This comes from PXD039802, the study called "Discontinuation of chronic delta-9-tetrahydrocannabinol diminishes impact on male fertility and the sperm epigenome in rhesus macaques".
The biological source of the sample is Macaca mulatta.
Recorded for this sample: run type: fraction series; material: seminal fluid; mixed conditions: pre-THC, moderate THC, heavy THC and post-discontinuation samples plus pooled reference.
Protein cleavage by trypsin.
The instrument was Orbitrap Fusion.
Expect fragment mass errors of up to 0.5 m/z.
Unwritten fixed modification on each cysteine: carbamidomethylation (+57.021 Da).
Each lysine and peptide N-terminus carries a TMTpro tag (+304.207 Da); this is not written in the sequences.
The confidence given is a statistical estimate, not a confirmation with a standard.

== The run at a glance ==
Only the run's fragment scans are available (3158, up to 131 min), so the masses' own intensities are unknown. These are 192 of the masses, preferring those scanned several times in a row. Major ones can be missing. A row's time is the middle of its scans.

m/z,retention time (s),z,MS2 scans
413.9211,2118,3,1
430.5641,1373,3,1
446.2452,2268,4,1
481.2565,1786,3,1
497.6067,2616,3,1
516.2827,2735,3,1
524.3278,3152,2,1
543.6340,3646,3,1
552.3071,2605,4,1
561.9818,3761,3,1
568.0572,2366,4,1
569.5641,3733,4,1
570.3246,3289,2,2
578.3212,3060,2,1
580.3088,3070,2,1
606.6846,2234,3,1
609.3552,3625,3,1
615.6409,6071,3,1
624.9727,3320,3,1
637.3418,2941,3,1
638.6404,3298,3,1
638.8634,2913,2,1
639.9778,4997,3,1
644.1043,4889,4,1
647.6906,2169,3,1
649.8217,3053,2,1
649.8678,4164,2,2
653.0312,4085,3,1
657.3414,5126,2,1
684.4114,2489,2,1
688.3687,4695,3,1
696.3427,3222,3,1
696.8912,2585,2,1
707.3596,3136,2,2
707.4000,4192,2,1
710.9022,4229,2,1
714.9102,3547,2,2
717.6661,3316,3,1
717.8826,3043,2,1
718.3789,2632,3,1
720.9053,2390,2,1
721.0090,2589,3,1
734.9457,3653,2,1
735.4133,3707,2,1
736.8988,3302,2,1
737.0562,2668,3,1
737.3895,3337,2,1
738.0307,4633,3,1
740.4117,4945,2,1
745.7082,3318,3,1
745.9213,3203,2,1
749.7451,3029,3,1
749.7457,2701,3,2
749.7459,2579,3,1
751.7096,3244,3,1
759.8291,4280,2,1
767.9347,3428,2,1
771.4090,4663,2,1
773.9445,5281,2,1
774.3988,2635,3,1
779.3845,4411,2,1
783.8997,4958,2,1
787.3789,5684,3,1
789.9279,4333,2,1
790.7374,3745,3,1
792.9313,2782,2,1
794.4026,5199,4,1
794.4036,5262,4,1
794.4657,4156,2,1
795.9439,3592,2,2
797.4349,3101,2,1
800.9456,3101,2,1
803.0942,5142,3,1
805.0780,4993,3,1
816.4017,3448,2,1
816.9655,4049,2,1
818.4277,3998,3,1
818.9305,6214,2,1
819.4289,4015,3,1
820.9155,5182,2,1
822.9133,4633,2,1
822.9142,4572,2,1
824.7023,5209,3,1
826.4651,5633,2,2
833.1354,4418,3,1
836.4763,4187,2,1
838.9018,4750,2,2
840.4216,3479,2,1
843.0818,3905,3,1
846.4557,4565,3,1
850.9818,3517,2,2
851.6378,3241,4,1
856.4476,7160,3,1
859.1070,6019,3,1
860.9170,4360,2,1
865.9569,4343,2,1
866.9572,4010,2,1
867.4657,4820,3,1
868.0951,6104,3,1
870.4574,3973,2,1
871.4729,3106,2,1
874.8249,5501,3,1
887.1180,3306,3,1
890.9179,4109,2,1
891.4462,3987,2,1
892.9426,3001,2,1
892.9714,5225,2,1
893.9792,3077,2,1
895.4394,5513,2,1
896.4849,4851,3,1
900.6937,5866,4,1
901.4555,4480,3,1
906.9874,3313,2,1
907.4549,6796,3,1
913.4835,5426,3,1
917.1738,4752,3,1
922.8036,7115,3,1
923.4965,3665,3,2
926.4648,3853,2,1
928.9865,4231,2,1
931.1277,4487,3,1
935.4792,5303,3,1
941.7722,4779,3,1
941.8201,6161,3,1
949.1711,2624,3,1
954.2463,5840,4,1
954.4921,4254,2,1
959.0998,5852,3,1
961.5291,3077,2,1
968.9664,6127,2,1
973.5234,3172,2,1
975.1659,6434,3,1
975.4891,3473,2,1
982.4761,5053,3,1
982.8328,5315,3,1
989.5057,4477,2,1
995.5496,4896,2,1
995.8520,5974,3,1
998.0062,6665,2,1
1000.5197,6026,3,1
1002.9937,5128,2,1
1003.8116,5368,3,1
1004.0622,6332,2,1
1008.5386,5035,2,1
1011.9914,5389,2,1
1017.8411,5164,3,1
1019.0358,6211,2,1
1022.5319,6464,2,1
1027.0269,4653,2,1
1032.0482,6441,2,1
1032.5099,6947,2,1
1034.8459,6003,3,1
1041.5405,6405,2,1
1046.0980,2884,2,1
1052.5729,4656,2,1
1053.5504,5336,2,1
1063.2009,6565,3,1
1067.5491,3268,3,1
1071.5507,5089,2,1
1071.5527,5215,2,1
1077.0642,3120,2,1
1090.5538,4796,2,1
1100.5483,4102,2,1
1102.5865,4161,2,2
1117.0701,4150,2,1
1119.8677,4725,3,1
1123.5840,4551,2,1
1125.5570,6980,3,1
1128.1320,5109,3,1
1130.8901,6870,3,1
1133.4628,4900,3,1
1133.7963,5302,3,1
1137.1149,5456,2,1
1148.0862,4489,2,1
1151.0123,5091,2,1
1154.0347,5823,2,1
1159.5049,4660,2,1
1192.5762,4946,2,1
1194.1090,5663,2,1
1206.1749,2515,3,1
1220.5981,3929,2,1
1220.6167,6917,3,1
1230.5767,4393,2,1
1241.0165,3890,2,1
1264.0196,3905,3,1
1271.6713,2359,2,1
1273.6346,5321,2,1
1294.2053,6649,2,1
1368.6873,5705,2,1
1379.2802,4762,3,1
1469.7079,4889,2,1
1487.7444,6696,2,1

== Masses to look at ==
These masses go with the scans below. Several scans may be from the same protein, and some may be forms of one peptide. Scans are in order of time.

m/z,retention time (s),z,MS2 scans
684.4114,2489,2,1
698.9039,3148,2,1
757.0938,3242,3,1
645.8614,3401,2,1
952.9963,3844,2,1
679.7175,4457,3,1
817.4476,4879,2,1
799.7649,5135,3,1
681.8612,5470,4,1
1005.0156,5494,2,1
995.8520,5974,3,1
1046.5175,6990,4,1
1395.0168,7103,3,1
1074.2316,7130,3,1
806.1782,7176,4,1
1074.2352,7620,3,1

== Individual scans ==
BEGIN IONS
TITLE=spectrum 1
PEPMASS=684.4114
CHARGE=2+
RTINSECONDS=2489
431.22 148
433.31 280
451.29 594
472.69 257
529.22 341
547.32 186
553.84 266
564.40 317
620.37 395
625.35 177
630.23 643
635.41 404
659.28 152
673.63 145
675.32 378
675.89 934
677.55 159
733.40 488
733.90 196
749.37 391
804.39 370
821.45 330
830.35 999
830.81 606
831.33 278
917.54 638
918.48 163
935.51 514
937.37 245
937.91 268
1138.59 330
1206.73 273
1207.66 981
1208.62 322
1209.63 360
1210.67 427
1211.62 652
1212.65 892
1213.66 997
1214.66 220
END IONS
Rank 1: QNGEALK
Match probability: 99%
From: Ig-like domain-containing protein (EGK_18625, G7MWV9)
What each peak is: 917.54 = b6; 451.29 = y1; 935.51 = y6; 733.40 = b4; 635.41 = y3; 675.32 = precursor-H2O 2+; 804.39 = b5; 529.22 = b2-H2O; 821.45 = y5; 564.40 = y2; 433.31 = b1 or y1-H2O; 547.32 = b2

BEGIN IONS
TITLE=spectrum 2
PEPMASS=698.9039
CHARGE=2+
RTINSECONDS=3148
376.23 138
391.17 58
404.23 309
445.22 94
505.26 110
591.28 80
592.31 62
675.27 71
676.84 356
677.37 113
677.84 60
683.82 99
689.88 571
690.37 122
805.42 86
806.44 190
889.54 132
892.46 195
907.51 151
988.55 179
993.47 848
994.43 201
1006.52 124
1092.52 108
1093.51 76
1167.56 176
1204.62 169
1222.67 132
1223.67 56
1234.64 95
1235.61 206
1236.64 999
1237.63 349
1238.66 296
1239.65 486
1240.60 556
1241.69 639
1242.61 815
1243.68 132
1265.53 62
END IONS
Rank 1: VTSTLTVSER
Match probability: 99%
From: Ig-like domain-containing protein (EGK_18625, G7MWV9)
What each peak is: 993.47 = y9; 689.88 = precursor-H2O 2+; 404.23 = b1; 994.43 = y9 13C; 892.46 = y8; 806.44 = b5; 988.55 = b7-H2O; 1204.62 = b9-H2O; 907.51 = b6; 376.23 = a1; 1222.67 = b9; 889.54 = b6-H2O; 1006.52 = b7; 505.26 = b2; 805.42 = y7; 591.28 = y5; 675.27 = b4-H2O; 592.31 = b3; 391.17 = y3; 1223.67 = b9 13C

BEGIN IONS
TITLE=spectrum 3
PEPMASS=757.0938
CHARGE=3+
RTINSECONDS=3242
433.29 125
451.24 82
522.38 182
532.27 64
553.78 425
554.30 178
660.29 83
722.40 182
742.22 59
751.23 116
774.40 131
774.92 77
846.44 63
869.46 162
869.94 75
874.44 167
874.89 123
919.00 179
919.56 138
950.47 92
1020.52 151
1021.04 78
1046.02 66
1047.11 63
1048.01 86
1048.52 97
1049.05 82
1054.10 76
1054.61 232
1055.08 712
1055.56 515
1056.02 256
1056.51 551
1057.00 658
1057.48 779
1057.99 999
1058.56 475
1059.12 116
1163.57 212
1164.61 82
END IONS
Rank 1: QVGSGITTDRVEAEAK
Match probability: 99%
From: Ig-like domain-containing protein (EGK_18625, G7MWV9)
What each peak is: 553.78 = y7 2+; 1163.57 = b9; 522.38 = y2; 722.40 = y4; 919.00 = y15 2+; 874.44 = b14 2+; 869.46 = y14 2+; 774.40 = b12 2+; 433.29 = b1; 751.23 = precursor-H2O 3+; 1048.52 = b8; 950.47 = y6; 660.29 = b10 2+; 451.24 = y1; 1164.61 = b9 13C; 532.27 = b2; 846.44 = b6

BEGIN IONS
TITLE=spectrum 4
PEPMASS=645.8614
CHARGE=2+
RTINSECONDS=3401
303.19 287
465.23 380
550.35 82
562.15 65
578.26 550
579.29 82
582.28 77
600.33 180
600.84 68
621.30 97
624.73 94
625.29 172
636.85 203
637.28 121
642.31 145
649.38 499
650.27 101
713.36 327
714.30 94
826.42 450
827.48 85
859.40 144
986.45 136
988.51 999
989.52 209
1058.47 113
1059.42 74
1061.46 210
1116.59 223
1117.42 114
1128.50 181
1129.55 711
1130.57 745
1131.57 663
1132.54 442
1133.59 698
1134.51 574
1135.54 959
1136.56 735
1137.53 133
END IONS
Rank 1: CLAPLEGAR
Match probability: 99%
From: Alpha-1-B glycoprotein (A1BG, F7FJQ0)
What each peak is: 988.51 = b6; 578.26 = b2; 649.38 = b3; 826.42 = y8; 465.23 = b1; 713.36 = y7; 303.19 = y3; 1116.59 = b8; 989.52 = b6 13C; 636.85 = precursor-H2O 2+; 625.29 = y6-NH3; 642.31 = y6; 859.40 = b5; 1117.42 = b8 13C; 650.27 = b3 13C; 621.30 = a3; 714.30 = y7 13C; 827.48 = y8 13C; 550.35 = a2; 579.29 = b2 13C

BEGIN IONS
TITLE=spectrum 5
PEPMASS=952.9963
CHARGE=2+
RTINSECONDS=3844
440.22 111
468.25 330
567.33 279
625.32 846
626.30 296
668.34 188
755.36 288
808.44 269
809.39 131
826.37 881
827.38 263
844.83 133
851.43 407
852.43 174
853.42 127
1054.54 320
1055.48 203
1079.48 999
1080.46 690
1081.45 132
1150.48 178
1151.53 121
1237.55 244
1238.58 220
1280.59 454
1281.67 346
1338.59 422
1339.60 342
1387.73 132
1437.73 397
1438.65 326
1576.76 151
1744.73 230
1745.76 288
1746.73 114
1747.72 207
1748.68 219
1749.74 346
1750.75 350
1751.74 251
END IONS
Rank 1: YVTSAPMPEPQAPGR
Match probability: 99%
From: Ig-like domain-containing protein (EGK_18625, G7MWV9)
What each peak is: 1079.48 = y10; 826.37 = b5; 625.32 = y6; 1080.46 = y10 13C; 1280.59 = b9; 1338.59 = y13; 851.43 = y8; 1437.73 = y14; 1281.67 = b9 13C; 1339.60 = y13 13C; 468.25 = b1; 1438.65 = y14 13C; 1054.54 = b7; 626.30 = y6 13C; 755.36 = b4; 567.33 = b2; 808.44 = b5-H2O; 827.38 = b5 13C; 1237.55 = y12; 1238.58 = y12 13C; 1055.48 = b7 13C; 668.34 = b3; 1150.48 = y11; 852.43 = y8 13C; 1576.76 = b12; 809.39 = b5-H2O 13C; 440.22 = a1

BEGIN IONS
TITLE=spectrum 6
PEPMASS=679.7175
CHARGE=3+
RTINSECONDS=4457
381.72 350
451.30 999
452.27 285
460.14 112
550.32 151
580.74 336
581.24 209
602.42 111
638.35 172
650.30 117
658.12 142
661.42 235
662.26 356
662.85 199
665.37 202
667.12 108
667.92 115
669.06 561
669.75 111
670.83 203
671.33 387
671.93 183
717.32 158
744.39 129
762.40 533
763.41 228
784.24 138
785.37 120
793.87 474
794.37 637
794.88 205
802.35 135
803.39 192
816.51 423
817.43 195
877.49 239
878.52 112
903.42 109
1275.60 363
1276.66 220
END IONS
Rank 1: VVVDVSQEDPDVK
Match probability: 99%
From: IGHG1*03 (IGHG1, A0AA48P936)
What each peak is: 451.30 = y1; 794.37 = b12 2+; 762.40 = y4; 816.51 = b5; 1275.60 = b9; 381.72 = y4 2+; 580.74 = b8 2+; 877.49 = y5; 763.41 = y4 13C; 1276.66 = b9 13C; 665.37 = y3; 638.35 = b9 2+; 717.32 = b4; 550.32 = y2; 744.39 = b11 2+ or y4-H2O; 878.52 = y5 13C; 602.42 = b3; 903.42 = b6

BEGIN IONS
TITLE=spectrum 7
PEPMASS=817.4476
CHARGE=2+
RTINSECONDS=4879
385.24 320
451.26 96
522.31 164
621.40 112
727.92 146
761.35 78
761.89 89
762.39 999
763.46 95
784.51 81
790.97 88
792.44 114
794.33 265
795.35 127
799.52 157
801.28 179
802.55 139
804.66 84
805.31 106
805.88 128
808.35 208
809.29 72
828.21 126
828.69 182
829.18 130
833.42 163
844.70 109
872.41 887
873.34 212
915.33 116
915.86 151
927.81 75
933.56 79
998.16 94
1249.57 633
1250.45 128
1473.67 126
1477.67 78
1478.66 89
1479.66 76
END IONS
Rank 1: GTIADAPGFDPLR
Match probability: 90%
From: Annexin (ANXA11, A0A5F8AL80)
What each peak is: 762.39 = b5; 872.41 = y8; 1249.57 = b10; 385.24 = y3; 873.34 = y8 13C; 808.35 = precursor-H2O 2+; 801.28 = y7; 833.42 = b6; 1250.45 = b10 13C; 763.46 = b5 13C

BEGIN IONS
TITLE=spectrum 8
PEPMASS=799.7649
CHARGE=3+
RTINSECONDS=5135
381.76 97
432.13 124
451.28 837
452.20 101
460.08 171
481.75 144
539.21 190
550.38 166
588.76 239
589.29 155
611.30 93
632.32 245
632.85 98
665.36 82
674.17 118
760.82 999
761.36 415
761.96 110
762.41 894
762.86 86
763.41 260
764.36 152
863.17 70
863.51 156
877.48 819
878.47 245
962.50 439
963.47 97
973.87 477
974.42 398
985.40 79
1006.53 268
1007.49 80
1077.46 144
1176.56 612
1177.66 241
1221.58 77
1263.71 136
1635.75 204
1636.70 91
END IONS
Compared with scan 6, this peptide measures about 360.14 Da heavier. Recurring here: that scan's y1, y2, y4, y4 2+ and y5. Moved by the same mass, divided by the ion's charge: scan 6's b3 to 962.50 (b6 here), b4 to 1077.46 (b7 here), b5 to 1176.56 (b8 here), b6 to 1263.71 (b9 here), b8 2+ to 760.82 (b11 2+ here).
Rank 1: VTCVVVDVSQEDPDVK
Match probability: 99%
From: IGHG1*03 (IGHG1, A0AA48P936)
What each peak is: 760.82 = b11 2+; 762.41 = y4; 451.28 = y1; 877.48 = y5; 1176.56 = b8; 973.87 = b15 2+; 962.50 = b6; 1006.53 = y6; 878.47 = y5 13C; 632.32 = b9 2+; 1177.66 = b8 13C; 588.76 = b8 2+; 1635.75 = b12; 550.38 = y2; 863.51 = b5; 1077.46 = b7; 481.75 = b6 2+; 1263.71 = b9; 452.20 = y1 13C; 381.76 = y4 2+; 963.47 = b6 13C; 611.30 = y8 2+; 1636.70 = b12 13C; 665.36 = y3 or b3; 1007.49 = y6 13C; 1221.58 = y8

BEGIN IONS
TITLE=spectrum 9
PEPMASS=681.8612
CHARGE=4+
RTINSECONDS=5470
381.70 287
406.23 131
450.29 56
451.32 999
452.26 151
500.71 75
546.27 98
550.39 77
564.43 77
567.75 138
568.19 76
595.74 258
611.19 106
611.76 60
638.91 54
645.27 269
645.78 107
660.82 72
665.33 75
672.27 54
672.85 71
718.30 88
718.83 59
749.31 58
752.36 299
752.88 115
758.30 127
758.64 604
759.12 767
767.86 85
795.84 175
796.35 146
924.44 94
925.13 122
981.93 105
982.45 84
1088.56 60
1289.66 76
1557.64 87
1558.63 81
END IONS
Compared with scan 8, the neutral mass is about 327.14 Da heavier. Recurring here: scan 8's y1, y2, y4 2+ and y8 2+. Moved by the same mass, divided by the ion's charge: scan 8's b6 to 1289.66 (b9 here), b6 2+ to 645.27 (b9 2+ here), b8 2+ to 752.36 (b11 2+ here), b9 2+ to 795.84 (b12 2+ here), b11 2+ to 924.44 (b14 2+ here).
Rank 1: TPEVTCVVVDVSQEDPDVK
Match probability: 99%
From: IGHG1*03 (IGHG1, A0AA48P936)
What each peak is: 451.32 = y1; 759.12 = y11-H2O 2+; 752.36 = b11 2+; 381.70 = y4 2+; 645.27 = b9 2+; 595.74 = b8 2+; 795.84 = b12 2+; 452.26 = y1 13C; 567.75 = y7 2+; 406.23 = b1; 611.19 = y8 2+; 981.93 = b15 2+; 546.27 = b7 2+; 924.44 = b14 2+; 718.30 = y10 2+; 767.86 = y11 2+; 550.39 = y2; 1289.66 = b9; 665.33 = y3; 660.82 = y9 2+

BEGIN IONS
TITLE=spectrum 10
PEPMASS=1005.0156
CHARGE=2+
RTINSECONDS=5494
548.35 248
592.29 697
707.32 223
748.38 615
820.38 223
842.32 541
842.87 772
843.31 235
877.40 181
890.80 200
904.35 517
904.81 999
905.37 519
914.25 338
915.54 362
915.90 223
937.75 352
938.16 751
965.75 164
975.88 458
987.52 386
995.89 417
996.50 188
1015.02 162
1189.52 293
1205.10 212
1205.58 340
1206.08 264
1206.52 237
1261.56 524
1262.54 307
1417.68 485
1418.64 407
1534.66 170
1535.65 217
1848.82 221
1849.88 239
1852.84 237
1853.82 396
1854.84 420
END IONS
Rank 1: GIGTDEQAIIDCLGSR
Match probability: 90%
From: Annexin (ANXA11, A0A5F8AL80)
What each peak is: 592.29 = y5; 748.38 = b5; 1261.56 = y11; 1417.68 = b11; 995.89 = precursor-H2O 2+; 1418.64 = b11 13C; 987.52 = b7-H2O; 1262.54 = y11 13C; 1189.52 = b9; 707.32 = y6; 820.38 = y7; 877.40 = b6; 1534.66 = y14

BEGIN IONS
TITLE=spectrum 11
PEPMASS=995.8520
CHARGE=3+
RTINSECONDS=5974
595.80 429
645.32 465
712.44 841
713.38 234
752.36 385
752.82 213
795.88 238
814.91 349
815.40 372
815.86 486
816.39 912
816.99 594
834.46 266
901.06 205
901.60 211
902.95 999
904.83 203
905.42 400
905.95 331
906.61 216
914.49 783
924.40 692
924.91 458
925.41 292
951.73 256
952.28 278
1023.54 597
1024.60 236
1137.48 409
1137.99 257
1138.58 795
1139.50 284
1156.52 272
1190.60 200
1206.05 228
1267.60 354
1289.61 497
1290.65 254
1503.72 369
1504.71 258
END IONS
Against scan 9, the neutral mass is about 261.12 Da heavier. The peaks in common include that scan's b9, b11 2+, b12 2+ and b14 2+. Shifted by that mass: that scan's y1 to 712.44 (y3 here).
Rank 1: TPEVTCVVVDVSQEDPDVKFN
Match probability: 90%
From: IGHG1*03 (IGHG1, A0AA48P936)
What each peak is: 712.44 = y3; 1138.58 = y7; 924.40 = b14 2+; 1023.54 = y6; 1289.61 = b9; 1137.48 = b18 2+; 752.36 = b11 2+; 1503.72 = b11; 1267.60 = y8; 1139.50 = y7 13C; 1504.71 = b11 13C; 795.88 = b12 2+; 1024.60 = y6 13C; 1190.60 = b8

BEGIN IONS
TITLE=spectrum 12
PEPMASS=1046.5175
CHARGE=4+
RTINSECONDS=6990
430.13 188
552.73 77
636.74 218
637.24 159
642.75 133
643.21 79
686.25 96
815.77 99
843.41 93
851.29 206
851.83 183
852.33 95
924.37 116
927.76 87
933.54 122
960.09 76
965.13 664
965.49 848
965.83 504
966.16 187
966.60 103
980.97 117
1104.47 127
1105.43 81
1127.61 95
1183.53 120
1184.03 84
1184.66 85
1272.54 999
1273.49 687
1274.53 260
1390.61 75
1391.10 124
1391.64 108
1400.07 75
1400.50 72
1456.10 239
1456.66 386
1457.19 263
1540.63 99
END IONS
Rank 1: LHDNENAWSGDSAPVELILSDETLPAPEFTAEPASR
Match probability: 90%
From: Alpha-1-B glycoprotein (A1BG, F7FJQ0)
What each peak is: 1272.54 = y12; 965.49 = y18 2+; 1273.49 = y12 13C; 1456.66 = b24 2+; 636.74 = y12 2+; 851.29 = b13 2+; 430.13 = y4; 642.75 = b8 2+; 1104.47 = y10; 1183.53 = b19 2+; 1540.63 = b26 2+; 815.77 = b12 2+; 686.25 = b9 2+; 1105.43 = y10 13C; 552.73 = y10 2+; 1390.61 = b23-H2O 2+; 1400.07 = b23 2+; 1400.50 = a10

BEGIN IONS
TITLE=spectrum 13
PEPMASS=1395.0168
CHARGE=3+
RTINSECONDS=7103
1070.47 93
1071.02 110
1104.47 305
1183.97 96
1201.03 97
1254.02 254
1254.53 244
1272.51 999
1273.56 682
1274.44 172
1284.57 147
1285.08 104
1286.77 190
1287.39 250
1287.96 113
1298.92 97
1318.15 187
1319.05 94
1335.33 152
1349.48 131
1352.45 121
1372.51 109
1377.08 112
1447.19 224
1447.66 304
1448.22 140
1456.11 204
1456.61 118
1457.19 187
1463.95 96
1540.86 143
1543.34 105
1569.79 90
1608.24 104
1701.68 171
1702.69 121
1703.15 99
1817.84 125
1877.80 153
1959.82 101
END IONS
Rank 1: LHDNENAWSGDSAPVELILSDETLPAPEFTAEPASR
Match probability: 90%
From: Alpha-1-B glycoprotein (A1BG, F7FJQ0)
What each peak is: 1272.51 = y12; 1273.56 = y12 13C; 1104.47 = y10; 1254.53 = y12-H2O; 1447.19 = b24-H2O 2+; 1456.11 = b24 2+; 1701.68 = b13; 1877.80 = b32 2+; 1349.48 = b22 2+; 1817.84 = y17; 1702.69 = b13 13C; 1543.34 = y29 2+; 1285.08 = b21 2+; 1183.97 = b19 2+ or y22-H2O 2+; 1569.79 = y30-H2O 2+

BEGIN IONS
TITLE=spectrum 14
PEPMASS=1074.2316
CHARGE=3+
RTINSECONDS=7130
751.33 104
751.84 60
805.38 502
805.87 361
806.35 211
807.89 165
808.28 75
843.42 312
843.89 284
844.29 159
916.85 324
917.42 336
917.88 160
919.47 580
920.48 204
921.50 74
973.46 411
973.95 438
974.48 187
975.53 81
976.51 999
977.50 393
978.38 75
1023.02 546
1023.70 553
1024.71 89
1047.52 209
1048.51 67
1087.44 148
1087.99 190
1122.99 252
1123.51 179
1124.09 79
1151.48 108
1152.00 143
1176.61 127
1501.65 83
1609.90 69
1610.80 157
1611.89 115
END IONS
Rank 1: EAQDPEDEIAVLAFLVEAGPQENK
Match probability: 90%
From: Carbonic anhydrase (CA4, F6PNY6)
What each peak is: 976.51 = y6; 919.47 = y5; 1023.02 = b16 2+; 973.95 = b15 2+; 977.50 = y6 13C; 917.42 = b14 2+; 843.42 = b13 2+; 1122.99 = b18 2+; 1047.52 = y7; 920.48 = y5 13C; 1087.99 = b17 2+; 807.89 = b12 2+; 1152.00 = b19 2+; 1176.61 = y8; 751.33 = b11 2+; 1501.65 = b11; 1048.51 = y7 13C

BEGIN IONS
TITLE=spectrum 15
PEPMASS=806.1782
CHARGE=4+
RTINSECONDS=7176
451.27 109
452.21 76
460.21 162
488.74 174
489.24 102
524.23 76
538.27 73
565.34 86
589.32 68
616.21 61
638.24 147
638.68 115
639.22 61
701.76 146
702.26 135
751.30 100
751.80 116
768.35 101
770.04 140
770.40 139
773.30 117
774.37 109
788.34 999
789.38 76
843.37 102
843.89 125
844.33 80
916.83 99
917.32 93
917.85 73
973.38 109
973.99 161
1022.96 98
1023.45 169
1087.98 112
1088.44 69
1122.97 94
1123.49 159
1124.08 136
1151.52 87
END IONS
Rank 1: EAQDPEDEIAVLAFLVEAGPQENK selected as M+1
Match probability: 90%
From: Carbonic anhydrase (CA4, F6PNY6)
What each peak is: 488.74 = y6 2+; 1023.45 = b16 2+; 973.99 = b15 2+; 1124.08 = y18 2+; 843.89 = b13 2+; 1087.98 = b17 2+; 451.27 = y1; 916.83 = b14 2+; 1122.97 = b18 2+; 1151.52 = b19 2+; 565.34 = y2; 524.23 = y7 2+; 616.21 = b3-NH3

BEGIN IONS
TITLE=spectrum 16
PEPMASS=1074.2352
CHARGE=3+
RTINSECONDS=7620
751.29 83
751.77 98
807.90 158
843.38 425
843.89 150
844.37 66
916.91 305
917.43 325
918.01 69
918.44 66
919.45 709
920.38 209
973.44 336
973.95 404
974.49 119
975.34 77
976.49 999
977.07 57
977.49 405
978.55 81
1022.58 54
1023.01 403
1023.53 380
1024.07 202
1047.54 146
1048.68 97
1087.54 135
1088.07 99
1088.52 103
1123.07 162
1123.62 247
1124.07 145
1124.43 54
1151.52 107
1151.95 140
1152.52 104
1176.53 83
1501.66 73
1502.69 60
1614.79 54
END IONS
Same precursor as scan 14, but 8 min later. The peaks in common include scan 14's b16 2+, b17 2+, b18 2+, b19 2+, y5, y6, y7 and y8.
Rank 1: EAQDPEDEIAVLAFLVEAGPQENK
Match probability: 90%
From: Carbonic anhydrase (CA4, F6PNY6)
What each peak is: 976.49 = y6; 919.45 = y5; 843.38 = b13 2+; 973.95 = b15 2+; 1023.01 = b16 2+; 917.43 = b14 2+; 920.38 = y5 13C; 1123.07 = b18 2+; 807.90 = b12 2+; 1047.54 = y7; 1151.95 = b19 2+; 1087.54 = b17 2+; 1048.68 = y7 13C; 1176.53 = y8; 1501.66 = b11; 1502.69 = b11 13C; 1614.79 = b12

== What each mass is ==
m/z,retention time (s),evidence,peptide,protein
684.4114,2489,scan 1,QNGEALK,Ig-like domain-containing protein (G7MWV9)
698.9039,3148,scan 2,VTSTLTVSER,Ig-like domain-containing protein (G7MWV9)
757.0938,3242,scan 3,QVGSGITTDRVEAEAK,Ig-like domain-containing protein (G7MWV9)
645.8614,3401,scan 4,CLAPLEGAR,A1BG
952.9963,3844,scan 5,YVTSAPMPEPQAPGR,Ig-like domain-containing protein (G7MWV9)
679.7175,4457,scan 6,VVVDVSQEDPDVK,IGHG1
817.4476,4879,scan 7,GTIADAPGFDPLR,ANXA11
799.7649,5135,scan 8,VTCVVVDVSQEDPDVK,IGHG1
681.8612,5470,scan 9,TPEVTCVVVDVSQEDPDVK,IGHG1
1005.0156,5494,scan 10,GIGTDEQAIIDCLGSR,ANXA11
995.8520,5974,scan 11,TPEVTCVVVDVSQEDPDVKFN,IGHG1
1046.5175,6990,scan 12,LHDNENAWSGDSAPVELILSDETLPAPEFTAEPASR,A1BG
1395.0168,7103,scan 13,LHDNENAWSGDSAPVELILSDETLPAPEFTAEPASR,A1BG
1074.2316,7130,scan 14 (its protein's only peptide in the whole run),EAQDPEDEIAVLAFLVEAGPQENK,CA4 (rests on one peptide)
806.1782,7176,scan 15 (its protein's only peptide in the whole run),EAQDPEDEIAVLAFLVEAGPQENK selected as M+1,CA4 (rests on one peptide)
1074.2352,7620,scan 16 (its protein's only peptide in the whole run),EAQDPEDEIAVLAFLVEAGPQENK,CA4 (rests on one peptide)

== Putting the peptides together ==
- Scans 1, 2, 3 and 5: 4 peptides of Ig-like domain-containing protein (EGK_18625, G7MWV9). These scans cover residues 301-316, 325-334, 409-415 and 524-538 of its 600 residues.
- Scans 4, 12 and 13: 2 peptides of Alpha-1-B glycoprotein (A1BG, F7FJQ0). These scans cover residues 331-366 and 378-386 of its 549 residues.
- Scans 6, 8, 9 and 11: 4 peptides of IGHG1*03 (IGHG1, A0AA48P936). These scans cover residues 141-161 of its 332 residues.
- Scans 7 and 10: 2 peptides of Annexin (ANXA11, A0A5F8AL80). These scans cover residues 193-205 and 216-231 of its 545 residues.